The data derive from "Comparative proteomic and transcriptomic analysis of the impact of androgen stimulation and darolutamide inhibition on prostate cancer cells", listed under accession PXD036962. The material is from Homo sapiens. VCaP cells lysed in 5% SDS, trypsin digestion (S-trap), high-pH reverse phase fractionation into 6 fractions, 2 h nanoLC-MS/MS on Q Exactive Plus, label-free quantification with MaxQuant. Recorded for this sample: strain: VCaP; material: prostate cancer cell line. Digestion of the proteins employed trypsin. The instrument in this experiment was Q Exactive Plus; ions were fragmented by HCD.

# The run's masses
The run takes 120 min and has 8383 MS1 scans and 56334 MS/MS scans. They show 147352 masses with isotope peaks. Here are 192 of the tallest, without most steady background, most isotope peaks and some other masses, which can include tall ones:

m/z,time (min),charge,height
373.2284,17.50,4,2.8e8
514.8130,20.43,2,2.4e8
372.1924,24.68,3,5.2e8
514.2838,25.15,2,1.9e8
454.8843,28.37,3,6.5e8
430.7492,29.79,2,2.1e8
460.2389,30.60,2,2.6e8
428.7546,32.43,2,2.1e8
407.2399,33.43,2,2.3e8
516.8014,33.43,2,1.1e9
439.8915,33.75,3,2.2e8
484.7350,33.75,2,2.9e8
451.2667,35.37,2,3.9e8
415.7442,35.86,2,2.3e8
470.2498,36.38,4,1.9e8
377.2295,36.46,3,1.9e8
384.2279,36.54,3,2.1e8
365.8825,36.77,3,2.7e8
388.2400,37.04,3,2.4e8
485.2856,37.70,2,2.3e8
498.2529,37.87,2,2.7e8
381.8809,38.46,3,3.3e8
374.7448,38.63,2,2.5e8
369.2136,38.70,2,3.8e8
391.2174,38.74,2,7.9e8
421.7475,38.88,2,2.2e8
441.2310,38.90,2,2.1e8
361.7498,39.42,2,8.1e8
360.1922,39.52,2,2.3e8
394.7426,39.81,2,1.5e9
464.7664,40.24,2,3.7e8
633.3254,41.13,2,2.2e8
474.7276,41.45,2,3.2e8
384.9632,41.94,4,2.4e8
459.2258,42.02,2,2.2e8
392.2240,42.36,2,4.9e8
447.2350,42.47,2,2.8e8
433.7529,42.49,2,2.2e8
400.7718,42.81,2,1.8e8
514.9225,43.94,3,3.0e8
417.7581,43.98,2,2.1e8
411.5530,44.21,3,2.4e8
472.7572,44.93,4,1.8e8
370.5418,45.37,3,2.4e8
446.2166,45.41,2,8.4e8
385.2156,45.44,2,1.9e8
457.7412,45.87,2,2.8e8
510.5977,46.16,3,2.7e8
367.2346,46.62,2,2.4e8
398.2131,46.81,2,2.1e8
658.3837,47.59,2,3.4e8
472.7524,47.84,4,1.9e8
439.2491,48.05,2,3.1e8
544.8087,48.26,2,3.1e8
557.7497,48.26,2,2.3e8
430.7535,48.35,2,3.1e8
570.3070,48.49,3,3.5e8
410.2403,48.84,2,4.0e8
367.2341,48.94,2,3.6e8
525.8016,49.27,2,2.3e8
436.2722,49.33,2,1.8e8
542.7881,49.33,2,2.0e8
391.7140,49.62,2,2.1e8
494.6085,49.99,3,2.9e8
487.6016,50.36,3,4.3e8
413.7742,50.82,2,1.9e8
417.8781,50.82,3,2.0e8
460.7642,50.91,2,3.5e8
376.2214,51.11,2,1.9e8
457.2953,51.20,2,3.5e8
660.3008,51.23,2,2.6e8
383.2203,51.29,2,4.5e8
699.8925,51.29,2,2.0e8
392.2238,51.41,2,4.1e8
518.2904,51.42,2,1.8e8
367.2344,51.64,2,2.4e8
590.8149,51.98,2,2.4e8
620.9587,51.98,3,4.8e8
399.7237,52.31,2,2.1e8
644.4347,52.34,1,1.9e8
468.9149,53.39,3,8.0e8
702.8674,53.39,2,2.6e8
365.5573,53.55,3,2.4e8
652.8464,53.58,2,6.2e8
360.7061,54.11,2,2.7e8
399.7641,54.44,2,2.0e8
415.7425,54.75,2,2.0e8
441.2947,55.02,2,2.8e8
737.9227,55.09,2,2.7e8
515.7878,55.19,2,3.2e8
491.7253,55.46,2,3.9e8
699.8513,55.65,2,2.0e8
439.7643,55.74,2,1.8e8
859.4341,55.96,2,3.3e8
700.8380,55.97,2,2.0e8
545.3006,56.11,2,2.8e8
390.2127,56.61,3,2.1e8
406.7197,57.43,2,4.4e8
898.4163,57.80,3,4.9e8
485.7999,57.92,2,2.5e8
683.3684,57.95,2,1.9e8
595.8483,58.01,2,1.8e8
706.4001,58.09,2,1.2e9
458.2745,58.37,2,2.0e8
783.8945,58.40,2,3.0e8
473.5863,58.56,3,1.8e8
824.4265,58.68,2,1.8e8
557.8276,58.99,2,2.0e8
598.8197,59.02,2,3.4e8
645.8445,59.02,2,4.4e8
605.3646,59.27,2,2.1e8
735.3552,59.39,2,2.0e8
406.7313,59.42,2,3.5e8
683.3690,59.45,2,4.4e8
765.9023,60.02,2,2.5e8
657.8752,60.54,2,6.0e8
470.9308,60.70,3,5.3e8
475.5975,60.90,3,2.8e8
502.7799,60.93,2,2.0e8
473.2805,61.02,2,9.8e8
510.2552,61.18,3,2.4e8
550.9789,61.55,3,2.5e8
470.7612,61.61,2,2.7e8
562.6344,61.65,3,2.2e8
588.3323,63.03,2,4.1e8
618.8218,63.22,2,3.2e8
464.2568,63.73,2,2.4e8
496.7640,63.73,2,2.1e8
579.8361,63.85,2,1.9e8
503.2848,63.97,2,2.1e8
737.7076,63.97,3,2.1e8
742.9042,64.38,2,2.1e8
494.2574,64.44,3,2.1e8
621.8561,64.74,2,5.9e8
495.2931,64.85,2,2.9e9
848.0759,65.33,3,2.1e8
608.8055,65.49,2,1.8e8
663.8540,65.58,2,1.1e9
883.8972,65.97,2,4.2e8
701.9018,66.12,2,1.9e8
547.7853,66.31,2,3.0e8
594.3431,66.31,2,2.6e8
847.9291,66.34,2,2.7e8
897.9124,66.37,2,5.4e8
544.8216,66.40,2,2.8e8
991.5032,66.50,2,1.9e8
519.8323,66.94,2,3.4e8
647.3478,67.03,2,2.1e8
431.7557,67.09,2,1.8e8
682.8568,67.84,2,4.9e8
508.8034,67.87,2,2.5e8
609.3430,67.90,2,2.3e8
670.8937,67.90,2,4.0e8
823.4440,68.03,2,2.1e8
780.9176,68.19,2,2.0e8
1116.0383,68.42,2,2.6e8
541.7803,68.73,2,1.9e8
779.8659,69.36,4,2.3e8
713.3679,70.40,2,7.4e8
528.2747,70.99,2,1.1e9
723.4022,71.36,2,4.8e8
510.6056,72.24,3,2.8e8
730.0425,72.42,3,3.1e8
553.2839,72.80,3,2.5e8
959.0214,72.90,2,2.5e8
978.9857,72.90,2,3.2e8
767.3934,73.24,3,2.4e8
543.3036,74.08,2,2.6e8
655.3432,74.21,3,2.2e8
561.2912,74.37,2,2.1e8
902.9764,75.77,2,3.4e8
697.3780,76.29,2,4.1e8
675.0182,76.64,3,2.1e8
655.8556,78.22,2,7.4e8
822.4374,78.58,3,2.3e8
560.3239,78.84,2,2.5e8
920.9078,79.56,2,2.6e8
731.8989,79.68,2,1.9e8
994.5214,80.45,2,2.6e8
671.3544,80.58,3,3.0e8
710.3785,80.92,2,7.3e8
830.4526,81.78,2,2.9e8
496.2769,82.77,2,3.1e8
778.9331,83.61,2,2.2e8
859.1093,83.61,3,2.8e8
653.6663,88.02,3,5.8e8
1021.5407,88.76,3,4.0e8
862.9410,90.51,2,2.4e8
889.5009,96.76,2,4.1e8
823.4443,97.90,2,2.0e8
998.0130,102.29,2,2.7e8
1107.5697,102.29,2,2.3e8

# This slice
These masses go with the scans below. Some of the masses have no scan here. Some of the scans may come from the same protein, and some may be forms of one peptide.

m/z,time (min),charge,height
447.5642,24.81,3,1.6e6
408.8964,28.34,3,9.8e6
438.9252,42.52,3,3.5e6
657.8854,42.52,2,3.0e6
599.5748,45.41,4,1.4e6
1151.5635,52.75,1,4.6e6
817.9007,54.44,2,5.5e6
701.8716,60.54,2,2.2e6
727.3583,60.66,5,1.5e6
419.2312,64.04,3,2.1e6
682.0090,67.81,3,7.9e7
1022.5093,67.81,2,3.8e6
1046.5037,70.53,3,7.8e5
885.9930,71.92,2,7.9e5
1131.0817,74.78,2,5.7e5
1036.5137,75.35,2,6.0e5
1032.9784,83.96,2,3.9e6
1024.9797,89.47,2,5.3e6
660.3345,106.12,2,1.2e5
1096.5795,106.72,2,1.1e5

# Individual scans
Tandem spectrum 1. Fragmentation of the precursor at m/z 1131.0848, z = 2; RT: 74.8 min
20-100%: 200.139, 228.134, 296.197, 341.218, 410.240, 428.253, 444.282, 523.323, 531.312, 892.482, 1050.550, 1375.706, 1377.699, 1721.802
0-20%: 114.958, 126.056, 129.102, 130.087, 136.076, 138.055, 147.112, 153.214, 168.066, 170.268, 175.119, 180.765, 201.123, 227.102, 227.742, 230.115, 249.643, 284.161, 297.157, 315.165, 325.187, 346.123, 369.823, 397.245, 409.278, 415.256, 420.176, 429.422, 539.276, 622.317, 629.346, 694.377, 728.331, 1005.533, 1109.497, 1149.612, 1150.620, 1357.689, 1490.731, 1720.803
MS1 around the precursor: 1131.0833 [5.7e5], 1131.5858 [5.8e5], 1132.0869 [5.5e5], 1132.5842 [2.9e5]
Putative IDs:
1. NLLSITEDPEVGTPTYSPSLK, probability 0.99
Peak assignments:
| m/z | ion |
|---|---|
| 129.102 | y1-H2O |
| 130.087 | y1-NH3 |
| 136.076 | imm(Y) |
| 147.112 | y1 |
| 200.139 | a2 |
| 201.123 | internal LS |
| 227.102 | internal PE |
| 228.134 | b2 |
| 341.218 | b3 |
| 346.123 | internal TED |
| 410.240 | b4-H2O |
| 415.256 | internal LSIT |
| 428.253 | b4 |
| 444.282 | y4 |
| 523.323 | b5-H2O |
| 531.312 | y5 |
| 694.377 | y6 |
| 892.482 | y8 |
| 1050.550 | y10 |
| 1149.612 | y11 |
| 1150.620 | y11 isotope |
| 1357.689 | y13-H2O |
| 1375.706 | y13 |
| 1490.731 | y14 |
| 1720.803 | y16 |

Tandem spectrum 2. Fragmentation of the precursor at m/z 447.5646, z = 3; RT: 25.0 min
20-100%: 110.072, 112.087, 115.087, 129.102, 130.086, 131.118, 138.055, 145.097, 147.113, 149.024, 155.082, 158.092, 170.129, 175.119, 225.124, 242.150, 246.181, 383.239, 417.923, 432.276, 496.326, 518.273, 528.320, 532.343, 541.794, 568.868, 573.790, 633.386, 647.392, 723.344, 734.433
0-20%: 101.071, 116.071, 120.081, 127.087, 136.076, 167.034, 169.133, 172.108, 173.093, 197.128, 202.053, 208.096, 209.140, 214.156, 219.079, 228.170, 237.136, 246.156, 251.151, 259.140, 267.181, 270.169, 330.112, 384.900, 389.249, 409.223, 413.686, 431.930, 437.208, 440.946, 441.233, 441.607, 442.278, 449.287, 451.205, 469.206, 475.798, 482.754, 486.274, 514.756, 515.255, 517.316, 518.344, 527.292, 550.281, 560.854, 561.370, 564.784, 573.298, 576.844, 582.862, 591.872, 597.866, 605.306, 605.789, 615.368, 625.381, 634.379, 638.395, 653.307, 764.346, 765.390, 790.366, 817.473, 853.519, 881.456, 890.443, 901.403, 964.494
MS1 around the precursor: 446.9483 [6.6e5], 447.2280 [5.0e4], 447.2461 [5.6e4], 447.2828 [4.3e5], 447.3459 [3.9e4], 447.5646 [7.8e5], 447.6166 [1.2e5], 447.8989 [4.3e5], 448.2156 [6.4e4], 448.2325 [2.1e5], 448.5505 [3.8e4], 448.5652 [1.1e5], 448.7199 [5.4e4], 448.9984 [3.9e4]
Putative IDs:
1. LQAM[+15.9949]M[+15.9949]THLHVK, probability 0.99
Peak assignments:
| m/z | ion |
|---|---|
| 101.071 | imm(Q) |
| 110.072 | imm(H) |
| 129.102 | y1-H2O |
| 130.086 | y1-NH3 |
| 147.113 | y1 |
| 214.156 | a2 |
| 225.124 | b2-NH3 |
| 228.170 | y2-H2O |
| 242.150 | b2 |
| 246.181 | y2 |
| 383.239 | y3 |
| 441.233 | y7++ |
| 482.754 | y8-CH4SO++ |
| 496.326 | y4 |
| 514.756 | y8++ |
| 515.255 | y8++ isotope |
| 518.273 | y9-CH4SO++ |
| 550.281 | y9++ |
| 605.306 | y10-H2O++ |
| 605.789 | y10-NH3++ |
| 633.386 | y5 |
| 734.433 | y6 |
| 817.473 | y7-CH4SO |
| 881.456 | y7 |

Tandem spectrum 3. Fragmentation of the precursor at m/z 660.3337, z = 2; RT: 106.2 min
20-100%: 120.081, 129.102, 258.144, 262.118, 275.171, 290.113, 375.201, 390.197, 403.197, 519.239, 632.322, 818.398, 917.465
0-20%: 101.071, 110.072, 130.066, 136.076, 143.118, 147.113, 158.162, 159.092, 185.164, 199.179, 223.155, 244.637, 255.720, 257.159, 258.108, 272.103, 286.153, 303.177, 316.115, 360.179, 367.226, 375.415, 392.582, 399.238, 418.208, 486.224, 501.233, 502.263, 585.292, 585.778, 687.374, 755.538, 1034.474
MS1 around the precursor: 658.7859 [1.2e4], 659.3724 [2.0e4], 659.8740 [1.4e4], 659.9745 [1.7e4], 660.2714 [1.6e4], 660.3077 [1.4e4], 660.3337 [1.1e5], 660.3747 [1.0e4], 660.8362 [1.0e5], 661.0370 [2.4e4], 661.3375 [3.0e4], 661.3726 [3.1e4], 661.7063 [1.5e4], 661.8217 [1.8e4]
Putative IDs:
1. [+27.9949]-NFIVWLEDQK, probability 0.90
Peak assignments:
| m/z | ion |
|---|---|
| 101.071 | imm(Q) |
| 120.081 | imm(F) |
| 129.102 | y1-H2O |
| 147.113 | y1 |
| 159.092 | imm(W) |
| 257.159 | y2-H2O |
| 258.144 | y2-NH3 |
| 262.118 | a2 |
| 272.103 | b2-H2O |
| 275.171 | y2 |
| 286.153 | internal VW |
| 290.113 | b2 |
| 375.201 | a3 |
| 390.197 | y3 |
| 399.238 | internal IVW |
| 403.197 | b3 |
| 501.233 | y4-H2O |
| 502.263 | b4 |
| 519.239 | y4 |
| 632.322 | y5 |
| 818.398 | y6 |
| 917.465 | y7 |

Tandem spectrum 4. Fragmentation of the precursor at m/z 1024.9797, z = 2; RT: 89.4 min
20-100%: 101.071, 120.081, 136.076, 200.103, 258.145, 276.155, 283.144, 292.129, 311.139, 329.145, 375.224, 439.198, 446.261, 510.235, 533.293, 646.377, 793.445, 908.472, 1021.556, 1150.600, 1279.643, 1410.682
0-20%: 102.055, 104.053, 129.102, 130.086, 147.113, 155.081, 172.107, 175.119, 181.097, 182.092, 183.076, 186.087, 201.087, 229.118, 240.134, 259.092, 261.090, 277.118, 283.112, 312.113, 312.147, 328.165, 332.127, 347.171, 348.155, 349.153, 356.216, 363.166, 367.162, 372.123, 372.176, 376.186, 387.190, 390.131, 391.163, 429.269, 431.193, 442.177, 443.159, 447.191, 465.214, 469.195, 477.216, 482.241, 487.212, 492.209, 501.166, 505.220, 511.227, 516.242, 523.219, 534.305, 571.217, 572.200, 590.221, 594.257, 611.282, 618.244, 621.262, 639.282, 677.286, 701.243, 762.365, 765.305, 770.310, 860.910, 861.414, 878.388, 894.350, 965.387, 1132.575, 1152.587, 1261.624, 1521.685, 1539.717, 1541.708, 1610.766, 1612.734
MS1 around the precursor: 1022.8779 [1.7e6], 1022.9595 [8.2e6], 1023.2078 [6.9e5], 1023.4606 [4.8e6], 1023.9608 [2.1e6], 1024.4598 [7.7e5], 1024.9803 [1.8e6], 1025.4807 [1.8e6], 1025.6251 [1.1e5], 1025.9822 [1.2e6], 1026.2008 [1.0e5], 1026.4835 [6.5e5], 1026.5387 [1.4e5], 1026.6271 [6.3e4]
Putative IDs:
1. FYQAEMEELDFISAVEK, probability 0.99
Peak assignments:
| m/z | ion |
|---|---|
| 101.071 | imm(Q) |
| 102.055 | imm(E) |
| 104.053 | imm(M) |
| 120.081 | imm(F) |
| 129.102 | y1-H2O |
| 130.086 | y1-NH3 |
| 136.076 | imm(Y) |
| 147.113 | y1 |
| 172.107 | internal QA-CO |
| 183.076 | internal AE-H2O |
| 200.103 | internal QA |
| 201.087 | internal AE |
| 229.118 | internal LD |
| 258.145 | y2-H2O |
| 259.092 | internal EE |
| 261.090 | internal EM |
| 276.155 | y2 |
| 283.144 | a2 |
| 292.129 | internal YQ |
| 311.139 | b2 |
| 329.145 | internal QAE |
| 332.127 | internal AEM |
| 363.166 | internal YQA |
| 372.123 | internal EME-H2O |
| 372.176 | internal EEL |
| 375.224 | y3 |
| 376.186 | internal LDF |
| 387.190 | internal SAVE |
| 390.131 | internal EME |
| 439.198 | b3 |
| 446.261 | y4 |
| 482.241 | a4 |
| 492.209 | internal YQAE |
| 510.235 | b4 |
| 533.293 | y5 |
| 611.282 | a5 |
| 621.262 | b5-H2O |
| 639.282 | b5 |
| 646.377 | y6 |
| 770.310 | b6 |
| 793.445 | y7 |
| 860.910 | y15-H2O++ |
| 861.414 | y15-H2O++ isotope |
| 908.472 | y8 |
| 1021.556 | y9 |
| 1150.600 | y10 |
| 1261.624 | y11-H2O |
| 1279.643 | y11 |
| 1410.682 | y12 |
| 1539.717 | y13 |
| 1610.766 | y14 |

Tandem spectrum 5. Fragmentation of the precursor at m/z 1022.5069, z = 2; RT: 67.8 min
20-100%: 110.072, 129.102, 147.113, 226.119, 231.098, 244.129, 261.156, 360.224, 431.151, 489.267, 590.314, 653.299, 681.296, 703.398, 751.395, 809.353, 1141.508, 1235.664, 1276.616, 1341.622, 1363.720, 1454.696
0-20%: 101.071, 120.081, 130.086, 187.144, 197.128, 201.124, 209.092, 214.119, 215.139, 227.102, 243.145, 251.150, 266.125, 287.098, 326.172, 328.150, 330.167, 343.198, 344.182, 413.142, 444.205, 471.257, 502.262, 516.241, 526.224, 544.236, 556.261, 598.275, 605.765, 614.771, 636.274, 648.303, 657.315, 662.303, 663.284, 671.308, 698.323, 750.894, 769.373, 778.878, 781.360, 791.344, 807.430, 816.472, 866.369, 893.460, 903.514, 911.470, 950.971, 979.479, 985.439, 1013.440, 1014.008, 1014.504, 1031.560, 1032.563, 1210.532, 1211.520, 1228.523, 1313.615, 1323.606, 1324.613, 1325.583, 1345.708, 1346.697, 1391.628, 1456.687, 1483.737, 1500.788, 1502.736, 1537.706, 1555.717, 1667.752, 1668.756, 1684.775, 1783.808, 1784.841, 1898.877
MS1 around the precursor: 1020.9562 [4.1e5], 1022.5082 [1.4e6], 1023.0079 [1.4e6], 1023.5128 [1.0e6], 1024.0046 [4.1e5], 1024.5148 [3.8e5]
Putative IDs:
1. SGGGGDIHQGFQSLLTEVNK, probability 0.99
Peak assignments:
| m/z | ion |
|---|---|
| 101.071 | imm(Q) |
| 110.072 | imm(H) |
| 120.081 | imm(F) |
| 129.102 | y1-H2O |
| 130.086 | y1-NH3 |
| 147.113 | y1 |
| 187.144 | internal LT-CO |
| 197.128 | internal LT-H2O |
| 201.124 | internal SL |
| 214.119 | internal VN |
| 215.139 | internal LT |
| 231.098 | internal TE |
| 243.145 | y2-H2O |
| 244.129 | y2-NH3 |
| 251.150 | internal IH |
| 261.156 | y2 |
| 266.125 | internal HQ |
| 287.098 | internal GGGD |
| 326.172 | internal LTE-H2O |
| 330.167 | internal TEV |
| 343.198 | y3-NH3 |
| 344.182 | internal LTE |
| 360.224 | y3 |
| 413.142 | b6-H2O |
| 431.151 | b6 |
| 444.205 | internal TEVN |
| 471.257 | y4-H2O |
| 489.267 | y4 |
| 516.241 | a7 |
| 526.224 | b7-H2O |
| 544.236 | b7 |
| 590.314 | y5 |
| 605.765 | b13-H2O++ |
| 614.771 | b13++ |
| 653.299 | a8 |
| 662.303 | b14-H2O++ |
| 663.284 | b8-H2O |
| 671.308 | b14++ |
| 681.296 | b8 |
| 703.398 | y6 |
| 750.894 | y13++ |
| 751.395 | y13++ isotope |
| 769.373 | b16-H2O++ |
| 781.360 | a9 |
| 791.344 | b9-H2O |
| 807.430 | y14++ |
| 809.353 | b9 |
| 866.369 | b10 |
| 893.460 | y16++ |
| 903.514 | y8 |
| 1013.440 | b11 |
| 1031.560 | y9 |
| 1032.563 | y9 isotope |
| 1141.508 | b12 |
| 1210.532 | b13-H2O |
| 1211.520 | b13-NH3 |
| 1228.523 | b13 |
| 1235.664 | y11 |
| 1313.615 | a14 |
| 1323.606 | b14-H2O |
| 1324.613 | b14-H2O isotope |
| 1341.622 | b14 |
| 1345.708 | y12-H2O |
| 1346.697 | y12-NH3 |
| 1363.720 | y12 |
| 1454.696 | b15 |
| 1483.737 | y13-NH3 |
| 1500.788 | y13 |
| 1667.752 | b17-NH3 |
| 1668.756 | b17-NH3 isotope |
| 1684.775 | b17 |

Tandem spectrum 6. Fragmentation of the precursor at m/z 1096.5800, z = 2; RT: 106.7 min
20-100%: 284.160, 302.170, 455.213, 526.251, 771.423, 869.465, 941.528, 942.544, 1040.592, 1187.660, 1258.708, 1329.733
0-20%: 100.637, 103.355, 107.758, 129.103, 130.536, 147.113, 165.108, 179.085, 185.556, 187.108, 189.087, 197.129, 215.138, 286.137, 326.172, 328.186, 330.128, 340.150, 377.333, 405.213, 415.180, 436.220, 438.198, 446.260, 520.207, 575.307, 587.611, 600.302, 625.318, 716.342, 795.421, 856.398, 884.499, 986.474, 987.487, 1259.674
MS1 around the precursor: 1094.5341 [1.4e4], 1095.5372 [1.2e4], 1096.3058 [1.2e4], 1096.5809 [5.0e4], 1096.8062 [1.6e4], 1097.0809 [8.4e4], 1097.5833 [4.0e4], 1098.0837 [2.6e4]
Putative IDs:
1. TSIIADDFAAFVGLPVEEAVK, probability 0.99
Peak assignments:
| m/z | ion |
|---|---|
| 129.103 | y1-H2O |
| 147.113 | y1 |
| 189.087 | b2 |
| 197.129 | internal PV |
| 284.160 | b3-H2O |
| 302.170 | b3 |
| 326.172 | internal PVE |
| 330.128 | internal EEA |
| 415.180 | internal IADD |
| 446.260 | y4 |
| 455.213 | internal PVEE |
| 526.251 | internal PVEEA |
| 575.307 | y5 |
| 625.318 | internal PVEEAV |
| 716.342 | b7 |
| 771.423 | y7 |
| 884.499 | y8 |
| 941.528 | y9 |
| 987.487 | b10-H2O |
| 1040.592 | y10 |
| 1187.660 | y11 |
| 1258.708 | y12 |
| 1329.733 | y13 |

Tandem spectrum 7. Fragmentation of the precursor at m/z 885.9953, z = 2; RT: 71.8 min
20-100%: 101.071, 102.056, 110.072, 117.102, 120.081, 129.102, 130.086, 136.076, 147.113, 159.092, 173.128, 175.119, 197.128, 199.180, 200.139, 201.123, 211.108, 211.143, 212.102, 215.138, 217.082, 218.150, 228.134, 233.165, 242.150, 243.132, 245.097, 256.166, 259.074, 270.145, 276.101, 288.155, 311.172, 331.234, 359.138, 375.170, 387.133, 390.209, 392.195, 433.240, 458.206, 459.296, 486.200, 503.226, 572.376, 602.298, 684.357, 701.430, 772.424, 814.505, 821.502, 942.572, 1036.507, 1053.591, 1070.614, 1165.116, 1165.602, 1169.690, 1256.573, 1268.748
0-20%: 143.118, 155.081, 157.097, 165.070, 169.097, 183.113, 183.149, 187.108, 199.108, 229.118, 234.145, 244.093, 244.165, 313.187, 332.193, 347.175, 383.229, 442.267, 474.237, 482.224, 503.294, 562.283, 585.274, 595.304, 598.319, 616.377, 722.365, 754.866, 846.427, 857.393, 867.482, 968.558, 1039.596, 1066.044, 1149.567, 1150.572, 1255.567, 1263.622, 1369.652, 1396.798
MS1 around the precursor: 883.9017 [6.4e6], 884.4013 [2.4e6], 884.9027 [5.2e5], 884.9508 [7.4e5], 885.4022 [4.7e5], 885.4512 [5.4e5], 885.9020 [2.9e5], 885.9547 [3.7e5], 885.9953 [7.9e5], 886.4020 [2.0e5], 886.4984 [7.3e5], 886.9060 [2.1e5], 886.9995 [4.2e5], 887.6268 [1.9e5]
Putative IDs:
1. VQM[+15.9949]QVVQQLELQLAK, probability 0.95
Peak assignments:
| m/z | ion |
|---|---|
| 101.071 | imm(Q) |
| 102.056 | imm(E) |
| 129.102 | y1-H2O |
| 130.086 | y1-NH3 |
| 147.113 | y1 |
| 200.139 | a2 |
| 201.123 | y2-NH3 |
| 211.108 | b2-NH3 |
| 218.150 | y2 |
| 228.134 | b2 |
| 311.172 | b3-CH4SO |
| 313.187 | internal QLA |
| 331.234 | y3 |
| 347.175 | a3 |
| 375.170 | b3 |
| 442.267 | y4-NH3 |
| 459.296 | y4 |
| 474.237 | internal M[+15.9949]QVV |
| 486.200 | b4-NH3 |
| 503.226 | b4 |
| 572.376 | y5 |
| 585.274 | b5-NH3 |
| 602.298 | b5 |
| 701.430 | y6 |
| 772.424 | y13++ |
| 814.505 | y7 |
| 942.572 | y8 |
| 1053.591 | y9-NH3 |
| 1070.614 | y9 |
| 1169.690 | y10 |
| 1268.748 | y11 |
| 1396.798 | y12 |

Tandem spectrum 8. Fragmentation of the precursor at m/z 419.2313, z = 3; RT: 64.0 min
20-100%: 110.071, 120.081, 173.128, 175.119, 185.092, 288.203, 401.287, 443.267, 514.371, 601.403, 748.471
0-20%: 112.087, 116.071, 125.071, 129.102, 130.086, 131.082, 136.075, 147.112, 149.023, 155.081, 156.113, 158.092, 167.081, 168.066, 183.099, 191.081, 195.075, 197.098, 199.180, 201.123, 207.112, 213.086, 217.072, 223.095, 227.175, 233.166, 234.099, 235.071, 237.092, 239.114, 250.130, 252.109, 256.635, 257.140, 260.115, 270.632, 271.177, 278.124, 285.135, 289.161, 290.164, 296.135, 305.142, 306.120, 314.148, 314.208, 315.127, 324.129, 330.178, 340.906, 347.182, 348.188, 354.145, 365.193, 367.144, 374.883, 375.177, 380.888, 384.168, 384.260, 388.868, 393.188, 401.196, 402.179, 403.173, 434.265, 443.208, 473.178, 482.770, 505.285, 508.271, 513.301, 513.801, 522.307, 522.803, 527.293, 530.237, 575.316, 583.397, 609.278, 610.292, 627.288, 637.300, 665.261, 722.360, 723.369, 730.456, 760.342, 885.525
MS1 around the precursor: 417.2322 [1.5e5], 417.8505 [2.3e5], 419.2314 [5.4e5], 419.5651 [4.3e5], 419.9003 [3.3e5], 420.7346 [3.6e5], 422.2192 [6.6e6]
Putative IDs:
1. DPGTHFSLILR, probability 0.99
Peak assignments:
| m/z | ion |
|---|---|
| 110.071 | imm(H) |
| 112.087 | imm(R-NH3) |
| 120.081 | imm(F) |
| 155.081 | internal PG |
| 158.092 | y1-NH3 |
| 173.128 | internal SL-CO |
| 175.119 | y1 |
| 185.092 | a2 |
| 195.075 | b2-H2O |
| 199.180 | internal LI-CO |
| 201.123 | internal SL |
| 213.086 | b2 |
| 227.175 | internal LI |
| 239.114 | internal TH |
| 257.140 | internal HF-CO |
| 271.177 | y2-NH3 |
| 278.124 | internal GTH-H2O |
| 285.135 | internal HF |
| 288.203 | y2 |
| 296.135 | internal GTH |
| 314.208 | internal SLI |
| 380.888 | y10+++ |
| 384.260 | y3-NH3 |
| 393.188 | internal PGTH |
| 401.287 | y3 |
| 434.265 | y7-H2O++ |
| 443.267 | y7++ |
| 513.301 | y9-H2O++ |
| 513.801 | y9-H2O++ isotope |
| 514.371 | y4 |
| 522.307 | y9++ |
| 583.397 | y5-H2O |
| 601.403 | y5 |
| 627.288 | internal PGTHFS |
| 730.456 | y6-H2O |
| 748.471 | y6 |
| 885.525 | y7 |

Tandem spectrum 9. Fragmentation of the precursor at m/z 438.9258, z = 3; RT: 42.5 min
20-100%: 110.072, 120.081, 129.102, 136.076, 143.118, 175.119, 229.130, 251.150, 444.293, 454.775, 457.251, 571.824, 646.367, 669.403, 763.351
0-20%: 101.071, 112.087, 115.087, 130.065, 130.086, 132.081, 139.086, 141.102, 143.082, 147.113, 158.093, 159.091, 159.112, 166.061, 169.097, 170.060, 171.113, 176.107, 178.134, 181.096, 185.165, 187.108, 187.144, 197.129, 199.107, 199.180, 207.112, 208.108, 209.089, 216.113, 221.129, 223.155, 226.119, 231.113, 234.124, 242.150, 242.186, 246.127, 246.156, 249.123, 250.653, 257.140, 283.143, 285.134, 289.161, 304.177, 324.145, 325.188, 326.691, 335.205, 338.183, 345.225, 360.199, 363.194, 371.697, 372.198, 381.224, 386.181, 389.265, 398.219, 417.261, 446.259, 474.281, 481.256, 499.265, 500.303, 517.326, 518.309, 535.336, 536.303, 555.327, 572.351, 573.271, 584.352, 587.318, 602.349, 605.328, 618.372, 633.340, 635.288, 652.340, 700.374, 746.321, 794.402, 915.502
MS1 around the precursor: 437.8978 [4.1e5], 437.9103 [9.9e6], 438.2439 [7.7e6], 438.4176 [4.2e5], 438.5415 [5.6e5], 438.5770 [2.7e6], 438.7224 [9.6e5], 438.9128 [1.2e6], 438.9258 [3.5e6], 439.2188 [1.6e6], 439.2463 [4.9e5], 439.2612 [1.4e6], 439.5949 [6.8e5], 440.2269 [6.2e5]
Putative IDs:
1. RFLTQPQVVAR, probability 0.99
Peak assignments:
| m/z | ion |
|---|---|
| 101.071 | imm(Q) |
| 112.087 | imm(R-NH3) |
| 120.081 | imm(F) |
| 158.093 | y1-NH3 |
| 175.119 | y1 |
| 229.130 | y2-NH3 |
| 246.156 | y2 |
| 250.653 | b4-H2O++ |
| 304.177 | b2 |
| 325.188 | internal PQV |
| 326.691 | y6-NH3++ |
| 335.205 | y6++ |
| 345.225 | y3 |
| 389.265 | a3 |
| 417.261 | b3 |
| 444.293 | y4 |
| 500.303 | b4-H2O |
| 518.309 | b4 |
| 555.327 | y5-NH3 |
| 572.351 | y5 |
| 618.372 | a5 |
| 646.367 | b5 |
| 669.403 | y6 |
Apparently also in the isolation window: LHFTIKDPANR [z=3] - b2 251.150, y2 289.161, y3 360.199, b3 398.219, y4 457.251, b4 499.265, y6 700.374

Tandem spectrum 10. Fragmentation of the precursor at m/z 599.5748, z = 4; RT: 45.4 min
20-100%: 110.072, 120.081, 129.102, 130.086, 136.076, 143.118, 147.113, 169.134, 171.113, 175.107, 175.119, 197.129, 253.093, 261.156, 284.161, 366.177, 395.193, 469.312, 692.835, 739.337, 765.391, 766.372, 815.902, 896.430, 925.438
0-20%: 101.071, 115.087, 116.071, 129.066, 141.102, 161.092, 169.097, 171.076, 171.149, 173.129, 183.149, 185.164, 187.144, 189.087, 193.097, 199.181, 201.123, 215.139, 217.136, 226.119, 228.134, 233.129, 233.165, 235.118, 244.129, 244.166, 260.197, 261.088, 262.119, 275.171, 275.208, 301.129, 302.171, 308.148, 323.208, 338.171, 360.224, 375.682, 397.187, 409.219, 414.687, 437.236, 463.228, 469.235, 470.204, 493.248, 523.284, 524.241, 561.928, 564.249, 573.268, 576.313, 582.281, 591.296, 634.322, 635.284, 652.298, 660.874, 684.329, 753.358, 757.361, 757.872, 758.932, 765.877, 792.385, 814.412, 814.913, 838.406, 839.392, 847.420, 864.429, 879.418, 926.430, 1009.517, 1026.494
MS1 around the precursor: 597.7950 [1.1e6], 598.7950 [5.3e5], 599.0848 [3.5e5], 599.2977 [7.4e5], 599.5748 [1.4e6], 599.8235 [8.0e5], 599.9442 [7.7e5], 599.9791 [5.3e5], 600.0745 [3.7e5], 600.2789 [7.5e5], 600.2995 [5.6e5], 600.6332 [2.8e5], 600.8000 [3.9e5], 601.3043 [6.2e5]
Putative IDs:
1. DHIPITDSPVVVQQHM[+15.9949]LPPKK, probability 0.99
Peak assignments:
| m/z | ion |
|---|---|
| 101.071 | imm(Q) |
| 110.072 | imm(H) |
| 129.102 | y1-H2O |
| 130.086 | y1-NH3 |
| 147.113 | y1 |
| 253.093 | b2 |
| 275.208 | y2 |
| 366.177 | b3 |
| 463.228 | b4 |
| 469.312 | y4 |
| 576.313 | b5 |
| 660.874 | y11++ |
| 758.932 | y13++ |
| 765.391 | b14++ |
| 792.385 | b7 |
| 879.418 | b8 |
Apparently also in the isolation window: NPM[+15.9949]YIHTSVSQDFSR [z=3] - y1 175.119, y3 409.219, y4 524.241, b5 635.284, y6 739.337, y7 838.406, y8 925.438

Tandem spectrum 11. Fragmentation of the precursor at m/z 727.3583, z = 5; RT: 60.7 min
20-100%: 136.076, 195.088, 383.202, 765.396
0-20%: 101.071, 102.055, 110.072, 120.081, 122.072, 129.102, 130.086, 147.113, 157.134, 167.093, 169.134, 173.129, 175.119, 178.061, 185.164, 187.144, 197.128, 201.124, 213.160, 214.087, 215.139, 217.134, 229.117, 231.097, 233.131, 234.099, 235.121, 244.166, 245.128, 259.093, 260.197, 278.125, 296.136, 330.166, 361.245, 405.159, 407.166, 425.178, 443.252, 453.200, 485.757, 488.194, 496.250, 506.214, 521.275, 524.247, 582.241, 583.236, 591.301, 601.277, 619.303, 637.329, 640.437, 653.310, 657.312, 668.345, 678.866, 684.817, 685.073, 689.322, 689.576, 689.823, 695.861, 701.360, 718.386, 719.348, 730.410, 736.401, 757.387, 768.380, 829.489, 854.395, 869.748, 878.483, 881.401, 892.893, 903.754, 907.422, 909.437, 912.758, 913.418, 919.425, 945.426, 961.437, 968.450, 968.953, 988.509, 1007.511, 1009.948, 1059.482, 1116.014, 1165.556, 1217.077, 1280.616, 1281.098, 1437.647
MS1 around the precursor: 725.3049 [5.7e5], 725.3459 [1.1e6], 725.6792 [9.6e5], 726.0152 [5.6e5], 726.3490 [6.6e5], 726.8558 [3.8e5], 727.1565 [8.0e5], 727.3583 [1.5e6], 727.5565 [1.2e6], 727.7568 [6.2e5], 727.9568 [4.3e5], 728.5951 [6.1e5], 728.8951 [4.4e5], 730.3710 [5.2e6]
Putative IDs: no peptide assigned

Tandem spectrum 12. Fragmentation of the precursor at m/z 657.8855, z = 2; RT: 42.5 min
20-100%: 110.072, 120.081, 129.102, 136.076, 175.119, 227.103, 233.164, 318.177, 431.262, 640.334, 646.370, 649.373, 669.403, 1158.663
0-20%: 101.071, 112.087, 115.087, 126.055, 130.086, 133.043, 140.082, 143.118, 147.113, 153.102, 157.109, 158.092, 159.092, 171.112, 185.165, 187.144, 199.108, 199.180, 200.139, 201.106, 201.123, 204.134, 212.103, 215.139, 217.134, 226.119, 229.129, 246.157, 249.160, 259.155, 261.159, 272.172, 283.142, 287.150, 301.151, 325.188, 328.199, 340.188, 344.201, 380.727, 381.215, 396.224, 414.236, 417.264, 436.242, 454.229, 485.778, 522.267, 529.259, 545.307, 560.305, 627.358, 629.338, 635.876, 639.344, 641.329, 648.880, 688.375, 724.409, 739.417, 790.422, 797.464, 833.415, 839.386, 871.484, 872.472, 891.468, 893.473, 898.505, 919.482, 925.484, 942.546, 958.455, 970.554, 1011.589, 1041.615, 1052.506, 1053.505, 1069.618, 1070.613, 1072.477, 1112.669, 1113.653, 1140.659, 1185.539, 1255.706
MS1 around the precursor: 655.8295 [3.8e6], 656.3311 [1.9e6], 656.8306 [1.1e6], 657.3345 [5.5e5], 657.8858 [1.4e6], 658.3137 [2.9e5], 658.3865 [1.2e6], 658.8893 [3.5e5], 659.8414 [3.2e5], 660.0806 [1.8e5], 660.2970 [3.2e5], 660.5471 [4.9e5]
Same neutral mass as scan 9, at another charge and at about the same time. The peaks in common include that scan's b3, b5, y1, y2 and y6.
Putative IDs:
1. RFLTQPQVVAR, probability 0.99
Peak assignments:
| m/z | ion |
|---|---|
| 101.071 | imm(Q) |
| 112.087 | imm(R-NH3) |
| 120.081 | imm(F) |
| 157.109 | y1-H2O |
| 158.092 | y1-NH3 |
| 175.119 | y1 |
| 229.129 | y2-NH3 |
| 246.157 | y2 |
| 287.150 | b2-NH3 |
| 325.188 | internal PQV |
| 328.199 | y3-NH3 |
| 417.264 | b3 |
| 436.242 | b7++ |
| 485.778 | b8++ |
| 629.338 | b5-NH3 |
| 646.370 | b5 |
| 648.880 | prec-H2O++ |
| 649.373 | prec-NH3++ |
| 669.403 | y6 |
| 797.464 | y7 |
| 871.484 | b7 |
| 898.505 | y8 |
| 970.554 | b8 |
| 1011.589 | y9 |
| 1069.618 | b9 |
| 1070.613 | b9 isotope |
| 1140.659 | b10 |
| 1158.663 | y10 |

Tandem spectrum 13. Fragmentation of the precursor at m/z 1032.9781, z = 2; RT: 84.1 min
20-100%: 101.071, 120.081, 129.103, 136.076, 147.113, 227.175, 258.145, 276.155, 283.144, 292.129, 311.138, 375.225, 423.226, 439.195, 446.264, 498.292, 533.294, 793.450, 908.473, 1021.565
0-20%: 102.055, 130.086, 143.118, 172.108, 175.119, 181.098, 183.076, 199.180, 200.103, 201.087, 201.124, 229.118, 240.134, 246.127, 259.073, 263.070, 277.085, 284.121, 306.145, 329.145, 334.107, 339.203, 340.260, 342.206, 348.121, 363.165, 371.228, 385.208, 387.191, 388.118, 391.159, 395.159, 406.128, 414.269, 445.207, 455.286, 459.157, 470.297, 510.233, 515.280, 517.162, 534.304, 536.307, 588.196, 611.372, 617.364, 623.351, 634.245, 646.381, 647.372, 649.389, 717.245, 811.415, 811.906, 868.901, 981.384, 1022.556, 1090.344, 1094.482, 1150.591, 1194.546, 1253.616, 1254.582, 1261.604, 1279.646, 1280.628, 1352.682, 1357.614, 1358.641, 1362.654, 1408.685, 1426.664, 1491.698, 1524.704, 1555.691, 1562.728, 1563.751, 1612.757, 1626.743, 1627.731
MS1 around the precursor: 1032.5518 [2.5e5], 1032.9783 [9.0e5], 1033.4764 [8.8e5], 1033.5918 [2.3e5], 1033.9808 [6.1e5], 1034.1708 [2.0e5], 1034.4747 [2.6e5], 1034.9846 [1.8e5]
Relative to scan 4, this peptide measures about 16.00 Da heavier. The peaks in common include that scan's y4, y5, y6, y7, y8, y9, y10 and y11. Moved by the same mass: that scan's y12 to 1426.664, y13 to 1555.691, y14 to 1626.743.
Putative IDs:
1. FYQAEM[+15.9949]EELDFISAVEK, probability 0.99
Peak assignments:
| m/z | ion |
|---|---|
| 101.071 | imm(Q) |
| 102.055 | imm(E) |
| 120.081 | imm(F) |
| 129.103 | y1-H2O |
| 130.086 | y1-NH3 |
| 136.076 | imm(Y) |
| 147.113 | y1 |
| 172.108 | internal QA-CO |
| 183.076 | internal AE-H2O |
| 200.103 | internal QA |
| 201.087 | internal AE |
| 201.124 | internal IS |
| 229.118 | internal LD |
| 258.145 | y2-H2O |
| 259.073 | internal EM[+15.9949]-H2O |
| 276.155 | y2 |
| 277.085 | internal EM[+15.9949] |
| 283.144 | a2 |
| 292.129 | internal YQ |
| 311.138 | b2 |
| 329.145 | internal QAE |
| 348.121 | internal AEM[+15.9949] |
| 363.165 | internal YQA |
| 371.228 | internal ISAV |
| 375.225 | y3 |
| 388.118 | internal EM[+15.9949]E-H2O |
| 406.128 | internal EM[+15.9949]E |
| 439.195 | b3 |
| 446.264 | y4 |
| 510.233 | b4 |
| 515.280 | y5-H2O |
| 533.294 | y5 |
| 646.381 | y6 |
| 793.450 | y7 |
| 868.901 | y15-H2O++ |
| 908.473 | y8 |
| 1021.565 | y9 |
| 1150.591 | y10 |
| 1279.646 | y11 |
| 1408.685 | y12-H2O |
| 1426.664 | y12 |
| 1555.691 | y13 |
| 1626.743 | y14 |

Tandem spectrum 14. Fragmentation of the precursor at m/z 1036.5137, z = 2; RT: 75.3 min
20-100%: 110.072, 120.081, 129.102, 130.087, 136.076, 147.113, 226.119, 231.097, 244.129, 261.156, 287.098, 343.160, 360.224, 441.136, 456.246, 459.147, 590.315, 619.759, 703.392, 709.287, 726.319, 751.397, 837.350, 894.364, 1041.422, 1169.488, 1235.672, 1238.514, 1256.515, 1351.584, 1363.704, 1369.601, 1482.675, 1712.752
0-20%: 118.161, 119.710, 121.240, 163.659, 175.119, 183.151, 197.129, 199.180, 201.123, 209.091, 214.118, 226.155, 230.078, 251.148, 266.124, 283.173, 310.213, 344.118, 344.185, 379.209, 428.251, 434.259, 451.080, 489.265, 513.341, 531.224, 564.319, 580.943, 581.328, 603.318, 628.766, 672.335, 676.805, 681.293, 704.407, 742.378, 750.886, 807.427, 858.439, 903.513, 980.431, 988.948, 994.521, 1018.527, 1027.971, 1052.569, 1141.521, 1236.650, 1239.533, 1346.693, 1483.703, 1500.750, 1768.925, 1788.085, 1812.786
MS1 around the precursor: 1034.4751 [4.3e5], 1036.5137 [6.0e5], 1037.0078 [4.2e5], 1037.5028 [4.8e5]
Putative IDs:
1. S[+27.9949]GGGGDIHQGFQSLLTEVNK, probability 0.40
2. [+27.9949]-SGGGGDIHQGFQSLLTEVNK, probability 0.30
3. something unlisted, probability 0.30
The peaks do not settle the modification site.
Peak assignments (first sequence):
| m/z | ion |
|---|---|
| 110.072 | imm(H) |
| 120.081 | imm(F) |
| 129.102 | y1-H2O |
| 130.087 | y1-NH3 |
| 147.113 | y1 |
| 201.123 | internal SL |
| 214.118 | internal VN |
| 230.078 | b3 |
| 231.097 | internal TE |
| 244.129 | y2-NH3 |
| 251.148 | internal IH |
| 261.156 | y2 |
| 266.124 | internal HQ |
| 287.098 | b4 |
| 343.160 | internal EVN |
| 344.118 | b5 |
| 360.224 | y3 |
| 379.209 | internal IHQ |
| 441.136 | b6-H2O |
| 459.147 | b6 |
| 489.265 | y4 |
| 590.315 | y5 |
| 619.759 | b13-H2O++ |
| 628.766 | b13++ |
| 676.805 | b14-NH3++ |
| 681.293 | a8 |
| 703.392 | y6 |
| 709.287 | b8 |
| 742.378 | y13-NH3++ |
| 750.886 | y13++ |
| 807.427 | y14++ |
| 837.350 | b9 |
| 894.364 | b10 |
| 903.513 | y8 |
| 1041.422 | b11 |
| 1169.488 | b12 |
| 1235.672 | y11 |
| 1238.514 | b13-H2O |
| 1256.515 | b13 |
| 1346.693 | y12-NH3 |
| 1351.584 | b14-H2O |
| 1363.704 | y12 |
| 1369.601 | b14 |
| 1482.675 | b15 |

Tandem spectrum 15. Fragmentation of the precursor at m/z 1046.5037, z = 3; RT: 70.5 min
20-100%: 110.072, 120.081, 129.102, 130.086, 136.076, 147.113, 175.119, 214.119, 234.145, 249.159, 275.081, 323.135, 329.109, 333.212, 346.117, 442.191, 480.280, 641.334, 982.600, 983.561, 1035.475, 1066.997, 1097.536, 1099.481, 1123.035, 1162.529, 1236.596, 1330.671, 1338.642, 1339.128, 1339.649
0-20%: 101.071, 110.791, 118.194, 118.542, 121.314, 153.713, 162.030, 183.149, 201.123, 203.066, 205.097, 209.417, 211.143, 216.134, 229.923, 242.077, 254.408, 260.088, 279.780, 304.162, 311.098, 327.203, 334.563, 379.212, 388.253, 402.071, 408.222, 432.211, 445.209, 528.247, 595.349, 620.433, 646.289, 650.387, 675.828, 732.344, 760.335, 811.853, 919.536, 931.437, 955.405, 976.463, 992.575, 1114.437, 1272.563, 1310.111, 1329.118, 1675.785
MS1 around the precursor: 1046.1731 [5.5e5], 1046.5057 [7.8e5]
Putative IDs:
1. DSGSLGFNIIGGRPSVDNHDGSSSEGIFVSK with an M+2 precursor, probability 0.70
2. DSGSLGFN[+0.9840]IIGGRPSVDNHDGSSSEGIFVSK with an M+1 precursor, probability 0.15
3. something unlisted, probability 0.15
A deamidated peptide is hard to tell from a heavier isotope of the unmodified one.
Peak assignments (first sequence):
| m/z | ion |
|---|---|
| 110.072 | imm(H) |
| 120.081 | imm(F) |
| 129.102 | y1-H2O |
| 130.086 | y1-NH3 |
| 147.113 | y1 |
| 203.066 | b2 |
| 216.134 | y2-H2O |
| 234.145 | y2 |
| 242.077 | b3-H2O |
| 260.088 | b3 |
| 329.109 | b4-H2O |
| 333.212 | y3 |
| 442.191 | b5-H2O |
| 480.280 | y4 |
| 646.289 | b7-H2O |
| 650.387 | y6 |
| 732.344 | y14++ |
| 760.335 | b8-H2O |
| 931.437 | y18++ |
| 1097.536 | y11 |
| 1123.035 | y22++ |
| 1236.596 | y24++ |
| 1338.642 | y26++ |

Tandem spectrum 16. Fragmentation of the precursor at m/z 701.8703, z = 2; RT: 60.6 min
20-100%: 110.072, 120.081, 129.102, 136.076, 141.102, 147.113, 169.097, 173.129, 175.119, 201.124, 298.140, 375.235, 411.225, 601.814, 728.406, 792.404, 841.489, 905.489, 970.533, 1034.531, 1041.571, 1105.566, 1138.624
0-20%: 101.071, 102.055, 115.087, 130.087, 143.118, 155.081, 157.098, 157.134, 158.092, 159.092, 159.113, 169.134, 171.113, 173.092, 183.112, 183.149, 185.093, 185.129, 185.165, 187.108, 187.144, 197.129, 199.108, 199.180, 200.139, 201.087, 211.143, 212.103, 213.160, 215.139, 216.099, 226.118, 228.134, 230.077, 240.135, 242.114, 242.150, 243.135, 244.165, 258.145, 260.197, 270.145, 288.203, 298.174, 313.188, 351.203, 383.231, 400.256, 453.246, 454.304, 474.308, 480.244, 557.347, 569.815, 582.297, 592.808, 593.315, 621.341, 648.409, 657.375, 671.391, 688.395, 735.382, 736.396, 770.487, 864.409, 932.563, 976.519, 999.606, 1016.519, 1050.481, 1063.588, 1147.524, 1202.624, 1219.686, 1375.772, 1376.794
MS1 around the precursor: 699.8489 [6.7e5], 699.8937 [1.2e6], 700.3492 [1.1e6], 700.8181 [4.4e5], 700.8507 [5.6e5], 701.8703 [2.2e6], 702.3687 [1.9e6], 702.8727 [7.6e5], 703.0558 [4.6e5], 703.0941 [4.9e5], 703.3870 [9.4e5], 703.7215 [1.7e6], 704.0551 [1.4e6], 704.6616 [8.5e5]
Putative IDs:
1. SLPAELGNM[+15.9949]VSLR, probability 0.99
Peak assignments:
| m/z | ion |
|---|---|
| 102.055 | imm(E) |
| 158.092 | y1-NH3 |
| 173.129 | a2 |
| 175.119 | y1 |
| 183.112 | b2-H2O |
| 201.124 | b2 |
| 288.203 | y2 |
| 298.140 | internal PAE |
| 298.174 | b3 |
| 351.203 | b4-H2O |
| 375.235 | y3 |
| 411.225 | internal LPAE |
| 453.246 | y8++ |
| 474.308 | y4 |
| 480.244 | b5-H2O |
| 569.815 | y11-CH4SO++ |
| 592.808 | y11-H2O++ |
| 593.315 | y11-H2O++ isotope |
| 601.814 | y11++ |
| 621.341 | y5 |
| 728.406 | y7-CH4SO |
| 735.382 | y6 |
| 792.404 | y7 |
| 841.489 | y8-CH4SO |
| 905.489 | y8 |
| 970.533 | y9-CH4SO |
| 1016.519 | y9-H2O |
| 1034.531 | y9 |
| 1041.571 | y10-CH4SO |
| 1105.566 | y10 |
| 1138.624 | y11-CH4SO |
| 1202.624 | y11 |

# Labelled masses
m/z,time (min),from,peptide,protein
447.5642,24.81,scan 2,LQAM[+15.9949]M[+15.9949]THLHVK,FOXP1
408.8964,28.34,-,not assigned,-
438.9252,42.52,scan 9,RFLTQPQVVAR,SYNGR2
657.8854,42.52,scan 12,RFLTQPQVVAR,SYNGR2
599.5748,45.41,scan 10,DHIPITDSPVVVQQHM[+15.9949]LPPKK,NUP155
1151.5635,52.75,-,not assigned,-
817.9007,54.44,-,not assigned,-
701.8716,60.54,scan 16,SLPAELGNM[+15.9949]VSLR,CNOT6 (or a close relative)
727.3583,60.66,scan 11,not assigned,-
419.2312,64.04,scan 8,DPGTHFSLILR,STAP2
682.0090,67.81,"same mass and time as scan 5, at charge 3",SGGGGDIHQGFQSLLTEVNK,SERPINB6
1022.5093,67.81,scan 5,SGGGGDIHQGFQSLLTEVNK,SERPINB6
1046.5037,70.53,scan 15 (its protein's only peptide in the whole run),DSGSLGFNIIGGRPSVDNHDGSSSEGIFVSK with an M+2 precursor (uncertain),PDZRN3 (rests on one peptide)
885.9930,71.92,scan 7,VQM[+15.9949]QVVQQLELQLAK,FOXP1 (or a close relative)
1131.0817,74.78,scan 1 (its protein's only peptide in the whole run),NLLSITEDPEVGTPTYSPSLK,PDZRN3 (rests on one peptide)
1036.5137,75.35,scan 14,S[+27.9949]GGGGDIHQGFQSLLTEVNK (only a guess),"SERPINB6, if the peptide is right"
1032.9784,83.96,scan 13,FYQAEM[+15.9949]EELDFISAVEK,SERPINB6
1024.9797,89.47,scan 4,FYQAEMEELDFISAVEK,SERPINB6
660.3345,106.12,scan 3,[+27.9949]-NFIVWLEDQK,RTRAF
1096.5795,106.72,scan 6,TSIIADDFAAFVGLPVEEAVK,COPS8

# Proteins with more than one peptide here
- Scans 1 and 15: 2 peptides of E3 ubiquitin-protein ligase PDZRN3 (PDZRN3, Q9UPQ7). These scans cover residues 255-285 and 807-827 of its 1066 residues.
- Scans 2 and 7: 2 peptides of Forkhead box protein P1 (FOXP1, Q9H334). These scans cover residues 343-357 and 362-372 of its 677 residues. 1 of the peptides could also come from a close relative.
- Scans 4, 5 and 13: 2 peptides of Serpin B6 (SERPINB6, P35237). These scans cover residues 62-81 and 113-129 of its 376 residues. Scan 14 may belong here too.